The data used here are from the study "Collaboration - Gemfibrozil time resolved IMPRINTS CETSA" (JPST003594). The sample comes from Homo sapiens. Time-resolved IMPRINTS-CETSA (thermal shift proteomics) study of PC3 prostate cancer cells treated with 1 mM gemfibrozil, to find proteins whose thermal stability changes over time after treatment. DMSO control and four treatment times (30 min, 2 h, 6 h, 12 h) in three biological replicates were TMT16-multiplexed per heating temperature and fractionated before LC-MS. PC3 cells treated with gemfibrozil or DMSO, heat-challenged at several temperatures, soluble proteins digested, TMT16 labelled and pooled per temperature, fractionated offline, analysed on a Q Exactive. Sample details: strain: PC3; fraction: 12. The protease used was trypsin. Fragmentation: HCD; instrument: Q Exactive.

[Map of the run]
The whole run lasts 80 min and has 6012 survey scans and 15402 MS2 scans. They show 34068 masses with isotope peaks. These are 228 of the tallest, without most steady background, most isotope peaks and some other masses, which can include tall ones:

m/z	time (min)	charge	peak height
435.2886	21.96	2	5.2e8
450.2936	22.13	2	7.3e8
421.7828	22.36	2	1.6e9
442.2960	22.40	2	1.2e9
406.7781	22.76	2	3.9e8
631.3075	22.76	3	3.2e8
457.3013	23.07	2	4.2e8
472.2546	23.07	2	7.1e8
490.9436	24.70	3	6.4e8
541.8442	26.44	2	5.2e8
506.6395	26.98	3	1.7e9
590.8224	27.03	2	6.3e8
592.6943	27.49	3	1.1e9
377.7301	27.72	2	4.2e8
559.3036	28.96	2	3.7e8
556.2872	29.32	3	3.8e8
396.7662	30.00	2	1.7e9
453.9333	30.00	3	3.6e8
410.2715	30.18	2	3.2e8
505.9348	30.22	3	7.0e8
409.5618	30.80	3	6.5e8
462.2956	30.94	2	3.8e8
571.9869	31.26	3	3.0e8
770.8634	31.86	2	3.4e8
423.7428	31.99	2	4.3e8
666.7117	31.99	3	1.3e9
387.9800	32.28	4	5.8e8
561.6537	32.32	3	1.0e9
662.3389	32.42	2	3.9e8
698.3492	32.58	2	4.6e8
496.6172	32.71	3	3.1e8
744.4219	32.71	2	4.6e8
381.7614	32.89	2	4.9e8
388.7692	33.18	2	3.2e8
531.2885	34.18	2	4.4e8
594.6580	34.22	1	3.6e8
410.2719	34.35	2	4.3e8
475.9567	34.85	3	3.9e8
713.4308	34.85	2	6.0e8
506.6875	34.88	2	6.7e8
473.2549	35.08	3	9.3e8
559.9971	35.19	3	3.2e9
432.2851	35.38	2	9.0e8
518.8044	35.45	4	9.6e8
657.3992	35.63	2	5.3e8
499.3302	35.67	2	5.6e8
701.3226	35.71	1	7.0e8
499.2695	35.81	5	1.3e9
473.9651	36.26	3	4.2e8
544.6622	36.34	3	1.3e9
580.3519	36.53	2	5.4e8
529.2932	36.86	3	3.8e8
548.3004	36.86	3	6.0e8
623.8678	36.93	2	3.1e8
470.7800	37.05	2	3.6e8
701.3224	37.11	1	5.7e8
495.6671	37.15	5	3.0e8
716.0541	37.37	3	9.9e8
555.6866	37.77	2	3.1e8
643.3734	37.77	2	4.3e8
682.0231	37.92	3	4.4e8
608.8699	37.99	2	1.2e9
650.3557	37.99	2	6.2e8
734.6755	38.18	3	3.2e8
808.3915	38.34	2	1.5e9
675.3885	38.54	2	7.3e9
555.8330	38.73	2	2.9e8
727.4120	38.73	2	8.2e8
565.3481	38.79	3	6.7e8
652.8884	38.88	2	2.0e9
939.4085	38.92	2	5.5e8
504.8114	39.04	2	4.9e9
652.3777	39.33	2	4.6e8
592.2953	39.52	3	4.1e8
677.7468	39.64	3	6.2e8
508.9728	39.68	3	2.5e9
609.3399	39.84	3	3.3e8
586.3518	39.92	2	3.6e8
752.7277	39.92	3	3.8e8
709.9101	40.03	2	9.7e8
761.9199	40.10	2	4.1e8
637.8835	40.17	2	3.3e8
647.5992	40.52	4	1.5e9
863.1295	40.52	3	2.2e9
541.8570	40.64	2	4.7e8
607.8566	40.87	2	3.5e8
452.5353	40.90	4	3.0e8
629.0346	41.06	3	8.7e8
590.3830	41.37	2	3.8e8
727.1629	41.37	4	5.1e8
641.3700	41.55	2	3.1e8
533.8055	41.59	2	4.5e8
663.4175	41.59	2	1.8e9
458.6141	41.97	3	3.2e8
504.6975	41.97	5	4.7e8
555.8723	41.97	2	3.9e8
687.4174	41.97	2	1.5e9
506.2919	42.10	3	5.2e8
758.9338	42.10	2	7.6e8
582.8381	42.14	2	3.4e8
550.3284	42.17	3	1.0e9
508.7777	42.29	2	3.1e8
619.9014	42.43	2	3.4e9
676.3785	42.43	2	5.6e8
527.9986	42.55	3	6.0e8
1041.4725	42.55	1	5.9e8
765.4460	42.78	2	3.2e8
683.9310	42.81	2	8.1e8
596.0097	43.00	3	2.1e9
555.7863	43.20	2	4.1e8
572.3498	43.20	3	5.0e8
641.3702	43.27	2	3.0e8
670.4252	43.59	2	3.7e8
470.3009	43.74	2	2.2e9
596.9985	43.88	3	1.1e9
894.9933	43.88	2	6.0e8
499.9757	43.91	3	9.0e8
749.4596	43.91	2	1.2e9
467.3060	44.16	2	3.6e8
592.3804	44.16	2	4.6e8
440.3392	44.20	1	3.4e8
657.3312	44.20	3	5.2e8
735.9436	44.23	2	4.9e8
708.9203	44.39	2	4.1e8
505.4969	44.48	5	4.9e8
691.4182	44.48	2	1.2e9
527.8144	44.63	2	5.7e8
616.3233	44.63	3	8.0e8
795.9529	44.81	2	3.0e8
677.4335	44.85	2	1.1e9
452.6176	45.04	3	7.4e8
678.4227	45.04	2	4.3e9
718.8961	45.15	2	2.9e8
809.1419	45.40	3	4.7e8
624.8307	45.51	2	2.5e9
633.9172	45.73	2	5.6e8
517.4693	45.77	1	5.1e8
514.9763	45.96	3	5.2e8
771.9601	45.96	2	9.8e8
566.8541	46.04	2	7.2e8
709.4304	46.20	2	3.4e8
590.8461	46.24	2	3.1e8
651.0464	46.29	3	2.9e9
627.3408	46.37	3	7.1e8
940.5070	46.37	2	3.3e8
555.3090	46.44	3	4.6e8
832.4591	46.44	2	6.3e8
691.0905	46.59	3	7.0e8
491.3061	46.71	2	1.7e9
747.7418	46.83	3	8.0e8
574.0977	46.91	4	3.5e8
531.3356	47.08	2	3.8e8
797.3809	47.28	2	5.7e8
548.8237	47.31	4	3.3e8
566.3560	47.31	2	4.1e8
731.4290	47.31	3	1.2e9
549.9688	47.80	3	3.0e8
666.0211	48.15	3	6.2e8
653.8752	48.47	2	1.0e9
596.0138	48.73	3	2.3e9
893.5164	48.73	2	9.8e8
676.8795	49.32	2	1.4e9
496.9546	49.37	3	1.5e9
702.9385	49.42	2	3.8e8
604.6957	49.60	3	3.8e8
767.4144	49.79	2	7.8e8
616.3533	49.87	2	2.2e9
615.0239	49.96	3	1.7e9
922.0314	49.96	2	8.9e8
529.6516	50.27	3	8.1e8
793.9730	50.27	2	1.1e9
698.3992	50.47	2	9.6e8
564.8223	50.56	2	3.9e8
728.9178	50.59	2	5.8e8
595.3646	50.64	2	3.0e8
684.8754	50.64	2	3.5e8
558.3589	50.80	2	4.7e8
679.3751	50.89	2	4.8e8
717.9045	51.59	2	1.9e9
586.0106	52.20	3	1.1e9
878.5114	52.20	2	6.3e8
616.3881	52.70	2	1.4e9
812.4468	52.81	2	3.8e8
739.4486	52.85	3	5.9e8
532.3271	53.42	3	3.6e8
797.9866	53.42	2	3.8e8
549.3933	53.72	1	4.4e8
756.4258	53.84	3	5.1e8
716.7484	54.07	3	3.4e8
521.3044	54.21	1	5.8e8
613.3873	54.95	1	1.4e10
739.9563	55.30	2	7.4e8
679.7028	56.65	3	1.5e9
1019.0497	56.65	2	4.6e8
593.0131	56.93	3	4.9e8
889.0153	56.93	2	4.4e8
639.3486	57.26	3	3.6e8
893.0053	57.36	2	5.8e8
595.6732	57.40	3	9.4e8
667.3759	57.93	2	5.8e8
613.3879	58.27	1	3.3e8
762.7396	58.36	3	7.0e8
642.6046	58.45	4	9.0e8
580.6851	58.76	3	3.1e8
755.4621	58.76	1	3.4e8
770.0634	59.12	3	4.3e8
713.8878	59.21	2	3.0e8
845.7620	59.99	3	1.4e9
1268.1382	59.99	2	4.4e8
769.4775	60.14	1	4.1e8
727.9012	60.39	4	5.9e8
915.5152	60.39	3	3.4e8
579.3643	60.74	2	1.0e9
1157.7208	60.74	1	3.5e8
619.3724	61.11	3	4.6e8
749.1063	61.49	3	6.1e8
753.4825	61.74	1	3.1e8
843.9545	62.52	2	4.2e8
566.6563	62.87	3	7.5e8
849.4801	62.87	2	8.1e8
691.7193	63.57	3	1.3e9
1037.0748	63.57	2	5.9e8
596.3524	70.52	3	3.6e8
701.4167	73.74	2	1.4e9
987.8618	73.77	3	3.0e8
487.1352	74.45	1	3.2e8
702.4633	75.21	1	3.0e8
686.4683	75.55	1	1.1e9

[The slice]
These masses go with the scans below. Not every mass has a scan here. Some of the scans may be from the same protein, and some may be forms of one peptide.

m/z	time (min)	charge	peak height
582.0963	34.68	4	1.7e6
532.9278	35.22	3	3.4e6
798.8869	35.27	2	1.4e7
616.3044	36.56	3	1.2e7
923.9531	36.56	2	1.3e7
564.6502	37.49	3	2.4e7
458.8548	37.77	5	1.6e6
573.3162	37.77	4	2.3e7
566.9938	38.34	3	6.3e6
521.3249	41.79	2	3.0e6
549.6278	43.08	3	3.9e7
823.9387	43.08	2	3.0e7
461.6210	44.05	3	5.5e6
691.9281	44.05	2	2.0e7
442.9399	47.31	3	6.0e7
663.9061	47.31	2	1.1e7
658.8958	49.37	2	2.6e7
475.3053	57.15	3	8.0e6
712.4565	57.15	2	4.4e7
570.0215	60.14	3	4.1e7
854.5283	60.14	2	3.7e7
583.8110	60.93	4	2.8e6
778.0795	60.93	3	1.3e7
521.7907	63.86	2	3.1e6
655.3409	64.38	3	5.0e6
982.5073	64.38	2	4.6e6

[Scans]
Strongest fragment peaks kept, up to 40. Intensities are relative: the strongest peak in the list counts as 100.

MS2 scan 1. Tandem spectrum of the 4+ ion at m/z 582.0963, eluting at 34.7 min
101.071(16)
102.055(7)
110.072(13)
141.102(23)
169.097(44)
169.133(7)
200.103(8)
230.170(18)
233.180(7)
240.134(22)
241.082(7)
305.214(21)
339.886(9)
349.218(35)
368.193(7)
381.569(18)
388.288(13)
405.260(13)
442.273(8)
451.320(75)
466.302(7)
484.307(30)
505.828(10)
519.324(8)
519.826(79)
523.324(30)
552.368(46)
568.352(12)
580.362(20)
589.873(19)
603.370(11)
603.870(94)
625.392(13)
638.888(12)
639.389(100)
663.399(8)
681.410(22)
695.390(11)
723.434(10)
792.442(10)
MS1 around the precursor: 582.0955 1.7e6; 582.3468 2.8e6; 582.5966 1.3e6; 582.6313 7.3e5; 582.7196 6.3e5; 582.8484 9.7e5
Peptide: (+304.21)-K(+304.21)TEAPAAPAAQETK(+304.21) (confidence 99%)
From: Brain acid soluble protein 1 (BASP1, P80723)
Assignments: 101.071 -> Imm-Q, 102.055 -> Imm-E, 141.102 -> int AP-CO, 169.097 -> int AP, 200.103 -> int AQ, 240.134 -> int APA, 305.214 -> whole tag, 368.193 -> int PAAQ, 451.320 -> y1+, 484.307 -> b3++, 519.826 -> b4++, 552.368 -> y2+, 568.352 -> b5++, 603.870 -> b6++, 639.389 -> b7++, 663.399 -> y3-H2O+, 681.410 -> y3+, 723.434 -> b9++, 792.442 -> y4-NH3+

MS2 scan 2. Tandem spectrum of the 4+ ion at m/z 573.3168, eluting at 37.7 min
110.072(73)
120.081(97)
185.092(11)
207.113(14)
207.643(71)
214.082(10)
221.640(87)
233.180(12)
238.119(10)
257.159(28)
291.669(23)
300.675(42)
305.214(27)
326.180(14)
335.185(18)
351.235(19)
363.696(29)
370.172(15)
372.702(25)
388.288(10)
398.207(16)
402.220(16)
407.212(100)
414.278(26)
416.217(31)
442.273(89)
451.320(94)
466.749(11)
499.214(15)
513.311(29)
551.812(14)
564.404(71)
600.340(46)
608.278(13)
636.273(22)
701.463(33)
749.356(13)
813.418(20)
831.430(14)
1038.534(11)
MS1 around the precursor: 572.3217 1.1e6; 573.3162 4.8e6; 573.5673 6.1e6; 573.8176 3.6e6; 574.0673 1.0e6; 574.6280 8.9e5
Peptide: (+304.21)-HASSGSFLPSANEHLK(+304.21) (confidence 99%)
From: Glutaredoxin-3 (GLRX3, O76003)
Assignments: 110.072 -> Imm-H, 120.081 -> Imm-F, 185.092 -> int PS, 221.640 -> b1++, 257.159 -> b2++, 291.669 -> b3-H2O++, 300.675 -> b3++, 305.214 -> whole tag, 335.185 -> b4-H2O++, 351.235 -> y3++, 363.696 -> b5-H2O++, 370.172 -> int PSAN, 372.702 -> b5++, 407.212 -> b6-H2O++, 414.278 -> a1+, 416.217 -> b6++, 442.273 -> b1+, 451.320 -> y1+, 499.214 -> int PSANE, 513.311 -> b2+, 551.812 -> y7++, 564.404 -> y2+, 600.340 -> b3+, 636.273 -> int PSANEH, 701.463 -> y3+, 813.418 -> b6-H2O+, 831.430 -> b6+

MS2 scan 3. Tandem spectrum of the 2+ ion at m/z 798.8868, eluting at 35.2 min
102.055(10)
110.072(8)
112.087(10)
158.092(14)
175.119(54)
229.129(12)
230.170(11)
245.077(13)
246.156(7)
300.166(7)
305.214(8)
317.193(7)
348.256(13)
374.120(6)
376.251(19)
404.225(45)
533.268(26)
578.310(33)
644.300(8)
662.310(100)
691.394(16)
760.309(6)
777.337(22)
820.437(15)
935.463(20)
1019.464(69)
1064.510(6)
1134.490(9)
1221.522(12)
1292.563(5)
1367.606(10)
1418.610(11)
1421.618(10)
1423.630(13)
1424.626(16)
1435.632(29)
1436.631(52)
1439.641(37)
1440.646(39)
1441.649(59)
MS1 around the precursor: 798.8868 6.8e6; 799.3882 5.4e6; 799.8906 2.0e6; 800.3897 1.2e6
Peptide: (+304.21)-ASDLEDEESAAR (confidence 99%)
From: Zinc finger CCCH domain-containing protein 18 (ZC3H18, Q86VM9)
Assignments: 102.055 -> Imm-E, 112.087 -> Imm-R-NH3, 158.092 -> y1-NH3+, 175.119 -> y1+, 229.129 -> y2-NH3+, 245.077 -> int ED, 246.156 -> y2+, 300.166 -> y3-NH3+, 305.214 -> whole tag, 317.193 -> y3+, 348.256 -> a1+, 374.120 -> int EDE, 376.251 -> b1+, 404.225 -> y4+, 533.268 -> y5+, 578.310 -> b3+, 644.300 -> y6-H2O+, 662.310 -> y6+, 691.394 -> b4+, 760.309 -> y7-NH3+, 777.337 -> y7+, 820.437 -> b5+, 935.463 -> b6+, 1019.464 -> y9+, 1064.510 -> b7+, 1134.490 -> y10+, 1221.522 -> y11+

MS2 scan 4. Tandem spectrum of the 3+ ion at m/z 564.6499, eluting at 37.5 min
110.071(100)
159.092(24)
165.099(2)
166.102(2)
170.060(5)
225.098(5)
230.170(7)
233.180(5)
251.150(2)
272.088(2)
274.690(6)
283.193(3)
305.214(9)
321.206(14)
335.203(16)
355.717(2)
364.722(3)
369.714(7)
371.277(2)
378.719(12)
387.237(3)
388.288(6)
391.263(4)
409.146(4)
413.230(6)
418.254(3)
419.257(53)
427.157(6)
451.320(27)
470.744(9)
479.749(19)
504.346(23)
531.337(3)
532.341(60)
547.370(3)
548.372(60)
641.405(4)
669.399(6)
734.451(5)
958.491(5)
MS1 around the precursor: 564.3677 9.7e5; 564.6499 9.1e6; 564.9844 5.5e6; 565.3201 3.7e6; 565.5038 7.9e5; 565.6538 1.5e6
Peptide: (+304.21)-NIHSSDWPK(+304.21) (confidence 99%)
From: RNA transcription, translation and transport factor protein (RTRAF, Q9Y224)
Assignments: 110.071 -> Imm-H, 159.092 -> Imm-W, 225.098 -> int HS, 251.150 -> int IH, 274.690 -> y2++, 305.214 -> whole tag, 335.203 -> b3++, 369.714 -> b4-H2O++, 378.719 -> b4++, 391.263 -> a1+, 413.230 -> b5-H2O++, 419.257 -> b1+, 427.157 -> int HSSD, 451.320 -> y1+, 470.744 -> b6-H2O++, 479.749 -> b6++, 504.346 -> a2+, 532.341 -> b2+, 548.372 -> y2+, 641.405 -> a3+, 669.399 -> b3+, 734.451 -> y3+, 958.491 -> b6+

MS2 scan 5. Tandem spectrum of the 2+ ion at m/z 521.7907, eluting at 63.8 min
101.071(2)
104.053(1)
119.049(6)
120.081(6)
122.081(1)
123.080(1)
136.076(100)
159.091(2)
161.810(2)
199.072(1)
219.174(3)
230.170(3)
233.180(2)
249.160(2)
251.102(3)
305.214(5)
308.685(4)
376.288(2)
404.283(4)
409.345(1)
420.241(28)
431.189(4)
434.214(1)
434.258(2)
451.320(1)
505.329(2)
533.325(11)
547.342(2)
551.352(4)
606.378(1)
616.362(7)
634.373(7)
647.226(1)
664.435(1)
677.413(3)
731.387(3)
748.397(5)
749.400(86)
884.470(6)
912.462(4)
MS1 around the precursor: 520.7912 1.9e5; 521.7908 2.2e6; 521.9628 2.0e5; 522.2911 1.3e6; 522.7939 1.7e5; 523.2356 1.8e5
Peptide: unknown

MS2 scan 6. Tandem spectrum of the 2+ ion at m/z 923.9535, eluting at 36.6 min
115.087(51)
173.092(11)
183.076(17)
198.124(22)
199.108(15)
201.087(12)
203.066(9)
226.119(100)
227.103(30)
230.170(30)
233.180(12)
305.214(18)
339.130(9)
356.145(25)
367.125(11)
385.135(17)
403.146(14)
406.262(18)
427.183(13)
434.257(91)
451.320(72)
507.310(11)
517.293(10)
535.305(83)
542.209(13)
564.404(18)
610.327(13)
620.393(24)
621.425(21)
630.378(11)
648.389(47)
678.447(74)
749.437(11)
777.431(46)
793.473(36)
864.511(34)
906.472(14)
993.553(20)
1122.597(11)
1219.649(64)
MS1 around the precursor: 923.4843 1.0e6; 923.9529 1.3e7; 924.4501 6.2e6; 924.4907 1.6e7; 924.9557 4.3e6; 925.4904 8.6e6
Peptide: EASDPQPEEADGGLK(+304.21) (confidence 99%)
From: F-actin-capping protein subunit alpha-1 (CAPZA1, P52907)
Assignments: 173.092 -> a2+, 183.076 -> b2-H2O+, 201.087 -> b2+, 305.214 -> whole tag, 356.145 -> int PEE, 385.135 -> b4-H2O+, 403.146 -> b4+, 427.183 -> int PEEA, 451.320 -> y1+, 542.209 -> int PEEAD, 564.404 -> y2+, 610.327 -> y9++, 621.425 -> y3+, 678.447 -> y4+, 793.473 -> y5+, 864.511 -> y6+, 993.553 -> y7+, 1122.597 -> y8+, 1219.649 -> y9+

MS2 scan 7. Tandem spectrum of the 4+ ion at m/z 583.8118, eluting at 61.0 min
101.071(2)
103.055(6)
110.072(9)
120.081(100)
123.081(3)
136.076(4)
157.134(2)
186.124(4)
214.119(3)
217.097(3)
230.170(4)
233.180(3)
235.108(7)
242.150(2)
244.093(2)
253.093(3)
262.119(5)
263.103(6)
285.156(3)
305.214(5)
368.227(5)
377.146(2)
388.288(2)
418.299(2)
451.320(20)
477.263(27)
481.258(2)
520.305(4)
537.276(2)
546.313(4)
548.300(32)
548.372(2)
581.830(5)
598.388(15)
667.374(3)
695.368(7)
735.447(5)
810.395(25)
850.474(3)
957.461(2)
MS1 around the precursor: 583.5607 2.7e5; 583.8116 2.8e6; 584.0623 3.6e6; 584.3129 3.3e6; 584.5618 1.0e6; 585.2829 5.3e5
Peptide: (+304.21)-GDAFDFNVALQDHFK(+304.21) (confidence 99%)
From: Adaptin ear-binding coat-associated protein 2 (NECAP2, Q9NVZ3)
Assignments: 101.071 -> Imm-Q, 110.072 -> Imm-H, 120.081 -> Imm-F, 186.124 -> int NV-CO, 214.119 -> int NV, 235.108 -> int FD-CO, 242.150 -> int LQ, 244.093 -> int QD, 253.093 -> int DH, 262.119 -> int FN, 263.103 -> int FD, 285.156 -> int NVA, 305.214 -> whole tag, 368.227 -> y3++, 377.146 -> int DFN, 451.320 -> y1+, 477.263 -> b2+, 481.258 -> y5-NH3++, 520.305 -> a3+, 546.313 -> y6++, 548.300 -> b3+, 581.830 -> y7++, 598.388 -> y2+, 667.374 -> a4+, 695.368 -> b4+, 735.447 -> y3+, 810.395 -> b5+, 850.474 -> y4+, 957.461 -> b6+

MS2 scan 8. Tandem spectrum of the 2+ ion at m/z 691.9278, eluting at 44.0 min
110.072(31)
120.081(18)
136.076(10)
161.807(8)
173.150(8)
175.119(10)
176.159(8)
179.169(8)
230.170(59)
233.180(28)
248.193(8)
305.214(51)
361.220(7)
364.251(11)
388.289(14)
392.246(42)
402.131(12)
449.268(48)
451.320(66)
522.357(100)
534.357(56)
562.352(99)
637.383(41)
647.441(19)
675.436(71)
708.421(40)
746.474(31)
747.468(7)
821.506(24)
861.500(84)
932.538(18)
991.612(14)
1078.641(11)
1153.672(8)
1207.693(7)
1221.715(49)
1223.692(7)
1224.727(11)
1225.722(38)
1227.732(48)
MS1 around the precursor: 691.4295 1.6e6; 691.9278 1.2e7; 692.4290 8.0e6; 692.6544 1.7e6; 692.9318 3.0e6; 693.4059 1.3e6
Peptide: (+304.21)-SGLIADAK(+304.21) (confidence 99%)
From: Proteasome subunit alpha type-5 (PSMA5, P28066)
Assignments: 305.214 -> whole tag, 364.251 -> a1+, 392.246 -> b1+, 449.268 -> b2+, 451.320 -> y1+, 522.357 -> y2+, 534.357 -> a3+, 562.352 -> b3+, 637.383 -> y3+, 647.441 -> a4+, 675.436 -> b4+, 708.421 -> y4+, 746.474 -> b5+, 821.506 -> y5+, 861.500 -> b6+, 932.538 -> b7+, 991.612 -> y7+

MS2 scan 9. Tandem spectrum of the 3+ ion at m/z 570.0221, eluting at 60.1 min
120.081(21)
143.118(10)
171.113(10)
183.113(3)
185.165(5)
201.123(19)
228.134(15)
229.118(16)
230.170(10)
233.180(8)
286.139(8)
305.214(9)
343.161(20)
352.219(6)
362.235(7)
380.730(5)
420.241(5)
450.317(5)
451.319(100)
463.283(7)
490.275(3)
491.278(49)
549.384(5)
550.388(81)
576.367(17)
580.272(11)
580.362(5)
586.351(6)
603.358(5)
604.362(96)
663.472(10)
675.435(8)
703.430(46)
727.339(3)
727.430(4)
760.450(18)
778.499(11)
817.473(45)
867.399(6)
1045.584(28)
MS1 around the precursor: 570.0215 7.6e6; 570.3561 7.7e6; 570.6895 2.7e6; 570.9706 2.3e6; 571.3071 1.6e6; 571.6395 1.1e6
Peptide: (+304.21)-GELVGGLDIVK(+304.21) (confidence 99%)
From: Glutaredoxin-3 (GLRX3, O76003)
Assignments: 143.118 -> int GL-CO, 171.113 -> int GL, 201.123 -> int LD-CO, 228.134 -> int GGL, 229.118 -> int LD, 286.139 -> int GLD, 305.214 -> whole tag, 343.161 -> int GGLD, 362.235 -> b1+, 451.319 -> y1+, 463.283 -> a2+, 491.278 -> b2+, 550.388 -> y2+, 576.367 -> a3+, 586.351 -> b3-H2O+, 604.362 -> b3+, 663.472 -> y3+, 675.435 -> a4+, 703.430 -> b4+, 760.450 -> b5+, 778.499 -> y4+, 817.473 -> b6+, 1045.584 -> b8+

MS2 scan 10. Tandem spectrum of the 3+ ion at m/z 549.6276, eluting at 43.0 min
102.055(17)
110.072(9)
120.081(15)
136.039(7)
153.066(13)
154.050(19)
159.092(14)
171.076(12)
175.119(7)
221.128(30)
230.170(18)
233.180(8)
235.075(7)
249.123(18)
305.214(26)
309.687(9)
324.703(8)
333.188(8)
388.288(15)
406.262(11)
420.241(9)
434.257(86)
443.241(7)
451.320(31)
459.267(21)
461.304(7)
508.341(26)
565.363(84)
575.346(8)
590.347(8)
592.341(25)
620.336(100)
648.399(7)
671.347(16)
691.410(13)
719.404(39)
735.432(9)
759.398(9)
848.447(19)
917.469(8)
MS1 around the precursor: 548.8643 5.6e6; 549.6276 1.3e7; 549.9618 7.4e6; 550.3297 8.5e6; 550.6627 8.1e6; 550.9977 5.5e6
Peptide: (+304.21)-EWVESM(+15.99)GGK(+304.21) (confidence 99%)
From: Putative protein FAM10A5 (ST13P5, Q8NFI4) (or a close relative)
Assignments: 102.055 -> Imm-E, 159.092 -> Imm-W, 235.075 -> int SM(+15.99), 305.214 -> whole tag, 406.262 -> a1+, 434.257 -> b1+, 451.320 -> y1+, 508.341 -> y2+, 565.363 -> y3+, 592.341 -> a2+, 620.336 -> b2+, 648.399 -> y4-CH4SO+, 691.410 -> a3+, 719.404 -> b3+, 735.432 -> y5-CH4SO+, 848.447 -> b4+, 917.469 -> b5-H2O+

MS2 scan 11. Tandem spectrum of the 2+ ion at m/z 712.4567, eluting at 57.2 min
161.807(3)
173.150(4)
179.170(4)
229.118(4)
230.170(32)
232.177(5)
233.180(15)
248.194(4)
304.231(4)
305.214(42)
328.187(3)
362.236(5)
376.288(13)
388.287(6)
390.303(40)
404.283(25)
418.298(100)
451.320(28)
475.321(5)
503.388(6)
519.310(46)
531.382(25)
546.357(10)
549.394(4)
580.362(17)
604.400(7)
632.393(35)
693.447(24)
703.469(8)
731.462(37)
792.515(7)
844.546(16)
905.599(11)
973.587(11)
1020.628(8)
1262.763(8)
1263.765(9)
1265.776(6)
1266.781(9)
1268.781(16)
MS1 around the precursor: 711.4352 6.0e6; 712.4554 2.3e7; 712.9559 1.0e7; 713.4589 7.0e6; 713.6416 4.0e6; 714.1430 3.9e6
Peptide: (+304.21)-VDLVLEK(+304.21) (confidence 99%)
From: Ganglioside GM2 activator (GM2A, P17900)
Assignments: 229.118 -> int DL, 305.214 -> whole tag, 328.187 -> int DLV, 376.288 -> a1+, 404.283 -> b1+, 451.320 -> y1+, 519.310 -> b2+, 580.362 -> y2+, 604.400 -> a3+, 632.393 -> b3+, 693.447 -> y3+, 703.469 -> a4+, 731.462 -> b4+, 792.515 -> y4+, 844.546 -> b5+, 905.599 -> y5+, 973.587 -> b6+, 1020.628 -> y6+

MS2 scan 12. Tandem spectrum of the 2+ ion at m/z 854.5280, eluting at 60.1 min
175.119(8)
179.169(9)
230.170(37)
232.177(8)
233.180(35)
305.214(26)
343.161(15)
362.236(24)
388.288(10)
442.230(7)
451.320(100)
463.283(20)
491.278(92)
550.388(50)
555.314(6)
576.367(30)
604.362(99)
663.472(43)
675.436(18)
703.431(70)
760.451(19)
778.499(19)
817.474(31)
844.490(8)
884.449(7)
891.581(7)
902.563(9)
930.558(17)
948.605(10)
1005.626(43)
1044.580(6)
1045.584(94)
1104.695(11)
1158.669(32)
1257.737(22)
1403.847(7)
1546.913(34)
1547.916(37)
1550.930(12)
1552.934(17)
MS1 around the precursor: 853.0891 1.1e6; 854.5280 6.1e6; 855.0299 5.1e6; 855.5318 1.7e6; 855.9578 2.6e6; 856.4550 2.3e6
The same neutral mass as scan 9, at another charge and at about the same time. Recurring here: that scan's b4+, b5+, b6+, b8+, y1+, y2+, y3+ and y4+.
Peptide: (+304.21)-GELVGGLDIVK(+304.21) (confidence 99%)
From: Glutaredoxin-3 (GLRX3, O76003)
Assignments: 305.214 -> whole tag, 343.161 -> int GGLD, 362.236 -> b1+, 451.320 -> y1+, 463.283 -> a2+, 491.278 -> b2+, 550.388 -> y2+, 576.367 -> a3+, 604.362 -> b3+, 663.472 -> y3+, 675.436 -> a4+, 703.431 -> b4+, 760.451 -> b5+, 778.499 -> y4+, 817.474 -> b6+, 891.581 -> y5+, 902.563 -> a7+, 930.558 -> b7+, 948.605 -> y6+, 1005.626 -> y7+, 1045.584 -> b8+, 1104.695 -> y8+, 1158.669 -> b9+, 1257.737 -> b10+

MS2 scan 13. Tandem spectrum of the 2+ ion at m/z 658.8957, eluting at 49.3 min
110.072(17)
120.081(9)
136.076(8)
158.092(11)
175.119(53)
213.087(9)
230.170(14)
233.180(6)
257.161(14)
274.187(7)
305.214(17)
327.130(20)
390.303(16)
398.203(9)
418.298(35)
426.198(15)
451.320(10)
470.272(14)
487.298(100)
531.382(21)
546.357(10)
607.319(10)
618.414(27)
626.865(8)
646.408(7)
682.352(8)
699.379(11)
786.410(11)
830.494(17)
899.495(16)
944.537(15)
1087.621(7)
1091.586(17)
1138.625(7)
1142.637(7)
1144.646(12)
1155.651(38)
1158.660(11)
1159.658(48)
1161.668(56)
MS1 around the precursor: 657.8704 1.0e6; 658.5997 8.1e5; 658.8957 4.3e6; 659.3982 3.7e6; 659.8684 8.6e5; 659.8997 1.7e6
Peptide: (+304.21)-LLSPDNVVR (confidence 99%)
From: Importin-5 (IPO5, O00410)
Assignments: 158.092 -> y1-NH3+, 175.119 -> y1+, 213.087 -> int PD, 257.161 -> y2-NH3+, 274.187 -> y2+, 305.214 -> whole tag, 327.130 -> int PDN, 390.303 -> a1+, 418.298 -> b1+, 426.198 -> int PDNV, 470.272 -> y4-NH3+, 487.298 -> y4+, 531.382 -> b2+, 618.414 -> b3+, 682.352 -> y6-NH3+, 699.379 -> y6+, 786.410 -> y7+, 830.494 -> b5+, 899.495 -> y8+, 944.537 -> b6+

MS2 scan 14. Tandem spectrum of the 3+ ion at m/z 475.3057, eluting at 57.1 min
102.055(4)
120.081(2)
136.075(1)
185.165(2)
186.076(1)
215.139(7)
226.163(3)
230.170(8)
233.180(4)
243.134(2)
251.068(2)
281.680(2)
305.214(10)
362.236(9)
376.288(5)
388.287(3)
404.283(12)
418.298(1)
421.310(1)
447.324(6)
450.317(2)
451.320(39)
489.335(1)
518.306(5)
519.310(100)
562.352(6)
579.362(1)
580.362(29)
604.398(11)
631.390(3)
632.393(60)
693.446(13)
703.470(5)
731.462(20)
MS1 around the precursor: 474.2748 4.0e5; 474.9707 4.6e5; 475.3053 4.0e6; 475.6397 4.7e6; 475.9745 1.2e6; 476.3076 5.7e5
Same neutral mass as scan 11, in a different charge state and at about the same time. The peaks in common include that scan's b1+, b2+, b3+, b4+, y1+, y2+ and y3+.
Peptide: (+304.21)-VDLVLEK(+304.21) (confidence 98%)
From: Ganglioside GM2 activator (GM2A, P17900)
Assignments: 102.055 -> Imm-E, 215.139 -> int LE-CO, 226.163 -> y1++, 243.134 -> int LE, 281.680 -> y2-H2O++, 305.214 -> whole tag, 376.288 -> a1+, 404.283 -> b1+, 451.320 -> y1+, 519.310 -> b2+, 562.352 -> y2-H2O+, 580.362 -> y2+, 604.398 -> a3+, 632.393 -> b3+, 693.446 -> y3+, 703.470 -> a4+, 731.462 -> b4+

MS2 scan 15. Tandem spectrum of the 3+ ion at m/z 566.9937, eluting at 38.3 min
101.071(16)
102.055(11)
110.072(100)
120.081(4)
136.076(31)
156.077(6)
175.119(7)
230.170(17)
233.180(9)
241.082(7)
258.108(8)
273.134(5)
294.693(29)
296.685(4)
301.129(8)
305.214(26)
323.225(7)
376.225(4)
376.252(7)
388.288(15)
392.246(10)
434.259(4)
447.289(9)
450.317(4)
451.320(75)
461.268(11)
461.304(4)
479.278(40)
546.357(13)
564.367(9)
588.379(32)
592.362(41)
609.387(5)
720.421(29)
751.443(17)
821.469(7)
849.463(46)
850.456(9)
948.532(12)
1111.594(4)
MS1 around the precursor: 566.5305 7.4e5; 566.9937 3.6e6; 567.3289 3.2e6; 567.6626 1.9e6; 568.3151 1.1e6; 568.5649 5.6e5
Peptide: (+304.21)-SSLQEVYHK(+304.21) (confidence 99%)
From: Proteasome subunit alpha type-5 (PSMA5, P28066)
Assignments: 101.071 -> Imm-Q, 102.055 -> Imm-E, 110.072 -> Imm-H, 136.076 -> Imm-Y, 258.108 -> int QE, 273.134 -> int YH-CO, 294.693 -> y2++, 301.129 -> int YH, 305.214 -> whole tag, 376.225 -> y3++, 392.246 -> b1+, 451.320 -> y1+, 461.268 -> b2-H2O+, 479.278 -> b2+, 564.367 -> a3+, 588.379 -> y2+, 592.362 -> b3+, 720.421 -> b4+, 751.443 -> y3+, 821.469 -> a5+, 849.463 -> b5+, 948.532 -> b6+, 1111.594 -> b7+

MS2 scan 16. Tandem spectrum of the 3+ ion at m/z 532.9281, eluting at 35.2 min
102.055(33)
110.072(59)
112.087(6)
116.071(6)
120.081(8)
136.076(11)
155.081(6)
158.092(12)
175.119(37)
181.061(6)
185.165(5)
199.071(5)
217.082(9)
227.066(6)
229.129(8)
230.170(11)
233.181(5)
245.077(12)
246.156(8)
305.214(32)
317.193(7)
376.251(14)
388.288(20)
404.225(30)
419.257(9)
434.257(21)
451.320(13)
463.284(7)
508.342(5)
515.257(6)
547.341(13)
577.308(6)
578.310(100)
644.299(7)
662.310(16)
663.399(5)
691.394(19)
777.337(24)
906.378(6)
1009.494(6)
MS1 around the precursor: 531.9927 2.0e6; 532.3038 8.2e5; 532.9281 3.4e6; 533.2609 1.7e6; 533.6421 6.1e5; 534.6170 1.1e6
Same neutral mass as scan 3, in a different charge state and at about the same time. The peaks in common include that scan's b3+, b4+, y1+, y2+, y3+, y4+, y6+ and y7+.
Peptide: (+304.21)-ASDLEDEESAAR (confidence 99%)
From: Zinc finger CCCH domain-containing protein 18 (ZC3H18, Q86VM9)
Assignments: 102.055 -> Imm-E, 112.087 -> Imm-R-NH3, 158.092 -> y1-NH3+, 175.119 -> y1+, 199.071 -> int ES-H2O, 217.082 -> int ES, 227.066 -> int ED-H2O, 229.129 -> y2-NH3+, 245.077 -> int ED, 246.156 -> y2+, 305.214 -> whole tag, 317.193 -> y3+, 376.251 -> b1+, 404.225 -> y4+, 463.284 -> b2+, 515.257 -> y5-H2O+, 578.310 -> b3+, 644.299 -> y6-H2O+, 662.310 -> y6+, 663.399 -> a4+, 691.394 -> b4+, 777.337 -> y7+, 906.378 -> y8+

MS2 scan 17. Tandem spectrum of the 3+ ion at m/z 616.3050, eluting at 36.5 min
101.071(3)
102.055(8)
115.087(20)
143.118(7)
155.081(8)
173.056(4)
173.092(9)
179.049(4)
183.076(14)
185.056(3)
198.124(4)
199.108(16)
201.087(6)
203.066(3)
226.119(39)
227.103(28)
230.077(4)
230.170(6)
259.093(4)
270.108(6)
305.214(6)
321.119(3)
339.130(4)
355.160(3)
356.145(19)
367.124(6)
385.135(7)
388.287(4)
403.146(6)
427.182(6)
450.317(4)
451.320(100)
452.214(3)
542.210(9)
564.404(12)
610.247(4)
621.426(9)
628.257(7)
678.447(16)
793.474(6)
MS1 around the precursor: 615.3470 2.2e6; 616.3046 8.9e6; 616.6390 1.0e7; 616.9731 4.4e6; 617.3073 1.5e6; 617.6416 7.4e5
Same neutral mass as scan 6, at another charge and at about the same time. The peaks in common include that scan's b2+, b4+, y1+, y2+, y3+, y4+ and y5+.
Peptide: EASDPQPEEADGGLK(+304.21) (confidence 99%)
From: F-actin-capping protein subunit alpha-1 (CAPZA1, P52907)
Assignments: 101.071 -> Imm-Q, 102.055 -> a1+, 173.056 -> int DG, 173.092 -> a2+, 183.076 -> b2-H2O+, 185.056 -> int SD-H2O, 198.124 -> int PQ-CO, 199.108 -> int PE-CO, 201.087 -> b2+, 203.066 -> int SD, 226.119 -> int PQ, 227.103 -> int PE, 230.077 -> int DGG, 259.093 -> int EE, 270.108 -> b3-H2O+, 305.214 -> whole tag, 355.160 -> int QPE, 356.145 -> int PEE, 385.135 -> b4-H2O+, 403.146 -> b4+, 427.182 -> int PEEA, 451.320 -> y1+, 452.214 -> int PQPE, 542.210 -> int PEEAD, 564.404 -> y2+, 610.247 -> b6-H2O+, 621.426 -> y3+, 628.257 -> b6+, 678.447 -> y4+, 793.474 -> y5+

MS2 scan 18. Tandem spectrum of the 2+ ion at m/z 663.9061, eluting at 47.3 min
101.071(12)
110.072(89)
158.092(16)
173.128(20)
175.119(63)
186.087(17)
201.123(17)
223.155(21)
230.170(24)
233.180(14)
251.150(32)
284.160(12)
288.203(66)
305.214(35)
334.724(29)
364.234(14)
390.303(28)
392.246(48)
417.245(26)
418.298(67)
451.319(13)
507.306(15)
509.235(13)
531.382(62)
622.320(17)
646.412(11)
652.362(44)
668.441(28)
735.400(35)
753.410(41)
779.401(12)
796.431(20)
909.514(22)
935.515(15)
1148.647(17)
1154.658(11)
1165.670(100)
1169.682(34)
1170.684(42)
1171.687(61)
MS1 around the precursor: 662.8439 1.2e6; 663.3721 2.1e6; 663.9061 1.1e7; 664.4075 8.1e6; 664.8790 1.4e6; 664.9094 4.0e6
Peptide: (+304.21)-LLHIEELR (confidence 99%)
From: RNA transcription, translation and transport factor protein (RTRAF, Q9Y224)
Assignments: 110.072 -> Imm-H, 158.092 -> y1-NH3+, 175.119 -> y1+, 288.203 -> y2+, 305.214 -> whole tag, 364.234 -> int LHI, 390.303 -> a1+, 417.245 -> y3+, 418.298 -> b1+, 509.235 -> int HIEE, 531.382 -> b2+, 668.441 -> b3+, 779.401 -> y6-NH3+, 796.431 -> y6+, 909.514 -> y7+

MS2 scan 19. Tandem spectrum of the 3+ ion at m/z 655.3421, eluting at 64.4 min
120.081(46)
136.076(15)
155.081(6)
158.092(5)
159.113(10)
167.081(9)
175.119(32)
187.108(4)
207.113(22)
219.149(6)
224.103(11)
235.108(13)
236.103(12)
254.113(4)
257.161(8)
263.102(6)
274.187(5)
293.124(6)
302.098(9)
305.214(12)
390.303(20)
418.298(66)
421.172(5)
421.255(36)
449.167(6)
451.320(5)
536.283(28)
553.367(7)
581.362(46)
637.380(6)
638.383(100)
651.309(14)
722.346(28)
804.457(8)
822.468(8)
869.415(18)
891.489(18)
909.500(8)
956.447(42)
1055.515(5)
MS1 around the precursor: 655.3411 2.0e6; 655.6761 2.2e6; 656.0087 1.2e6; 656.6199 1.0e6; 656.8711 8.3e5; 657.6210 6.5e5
Peptide: (+304.21)-LYGPSSVSFADDFVR (confidence 99%)
From: Serpin H1 (SERPINH1, P50454)
Assignments: 120.081 -> Imm-F, 136.076 -> Imm-Y, 155.081 -> int GP, 158.092 -> y1-NH3+, 159.113 -> int SV-CO, 175.119 -> y1+, 187.108 -> int SV, 207.113 -> int SF-CO, 235.108 -> int SF, 257.161 -> y2-NH3+, 263.102 -> int DF, 274.187 -> y2+, 302.098 -> int ADD, 305.214 -> whole tag, 390.303 -> a1+, 418.298 -> b1+, 421.172 -> int SFAD, 421.255 -> y3+, 449.167 -> int FADD, 536.283 -> y4+, 553.367 -> a2+, 581.362 -> b2+, 638.383 -> b3+, 651.309 -> y5+, 722.346 -> y6+, 804.457 -> b5-H2O+, 822.468 -> b5+, 869.415 -> y7+, 891.489 -> b6-H2O+, 909.500 -> b6+, 956.447 -> y8+, 1055.515 -> y9+

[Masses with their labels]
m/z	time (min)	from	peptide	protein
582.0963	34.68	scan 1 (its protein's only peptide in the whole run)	(+304.21)-K(+304.21)TEAPAAPAAQETK(+304.21)	BASP1 (rests on one peptide)
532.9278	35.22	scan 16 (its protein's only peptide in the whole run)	(+304.21)-ASDLEDEESAAR	ZC3H18 (rests on one peptide)
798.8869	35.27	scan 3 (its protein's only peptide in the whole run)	(+304.21)-ASDLEDEESAAR	ZC3H18 (rests on one peptide)
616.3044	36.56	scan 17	EASDPQPEEADGGLK(+304.21)	CAPZA1
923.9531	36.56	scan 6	EASDPQPEEADGGLK(+304.21)	CAPZA1
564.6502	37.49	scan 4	(+304.21)-NIHSSDWPK(+304.21)	RTRAF
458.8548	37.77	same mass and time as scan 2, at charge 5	(+304.21)-HASSGSFLPSANEHLK(+304.21)	GLRX3
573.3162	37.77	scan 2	(+304.21)-HASSGSFLPSANEHLK(+304.21)	GLRX3
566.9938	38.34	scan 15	(+304.21)-SSLQEVYHK(+304.21)	PSMA5
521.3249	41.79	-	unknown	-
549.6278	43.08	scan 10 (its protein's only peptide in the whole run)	(+304.21)-EWVESM(+15.99)GGK(+304.21)	ST13P5 (or a close relative) (rests on one peptide)
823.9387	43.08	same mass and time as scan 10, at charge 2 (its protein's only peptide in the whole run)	(+304.21)-EWVESM(+15.99)GGK(+304.21)	ST13P5 (or a close relative) (rests on one peptide)
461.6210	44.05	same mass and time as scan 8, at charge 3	(+304.21)-SGLIADAK(+304.21)	PSMA5
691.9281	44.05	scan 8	(+304.21)-SGLIADAK(+304.21)	PSMA5
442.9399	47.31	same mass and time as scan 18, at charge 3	(+304.21)-LLHIEELR	RTRAF
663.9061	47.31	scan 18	(+304.21)-LLHIEELR	RTRAF
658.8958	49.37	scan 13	(+304.21)-LLSPDNVVR	IPO5
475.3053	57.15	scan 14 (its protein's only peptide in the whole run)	(+304.21)-VDLVLEK(+304.21)	GM2A (rests on one peptide)
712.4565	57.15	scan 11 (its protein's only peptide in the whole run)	(+304.21)-VDLVLEK(+304.21)	GM2A (rests on one peptide)
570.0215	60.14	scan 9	(+304.21)-GELVGGLDIVK(+304.21)	GLRX3
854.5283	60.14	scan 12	(+304.21)-GELVGGLDIVK(+304.21)	GLRX3
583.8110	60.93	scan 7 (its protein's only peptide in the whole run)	(+304.21)-GDAFDFNVALQDHFK(+304.21)	NECAP2 (rests on one peptide)
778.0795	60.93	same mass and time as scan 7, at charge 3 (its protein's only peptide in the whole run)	(+304.21)-GDAFDFNVALQDHFK(+304.21)	NECAP2 (rests on one peptide)
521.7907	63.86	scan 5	unknown	-
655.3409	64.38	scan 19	(+304.21)-LYGPSSVSFADDFVR	SERPINH1
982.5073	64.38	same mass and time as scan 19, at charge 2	(+304.21)-LYGPSSVSFADDFVR	SERPINH1

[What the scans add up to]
- Scans 2, 9 and 12: 2 peptides of Glutaredoxin-3 (GLRX3, O76003). These scans cover residues 115-130 and 309-319 of its 335 residues.
- Scans 4 and 18: 2 peptides of RNA transcription, translation and transport factor protein (RTRAF, Q9Y224). These scans cover residues 50-58 and 206-213 of its 244 residues.
- Scans 8 and 15: 2 peptides of Proteasome subunit alpha type-5 (PSMA5, P28066). These scans cover residues 79-86 and 179-187 of its 241 residues.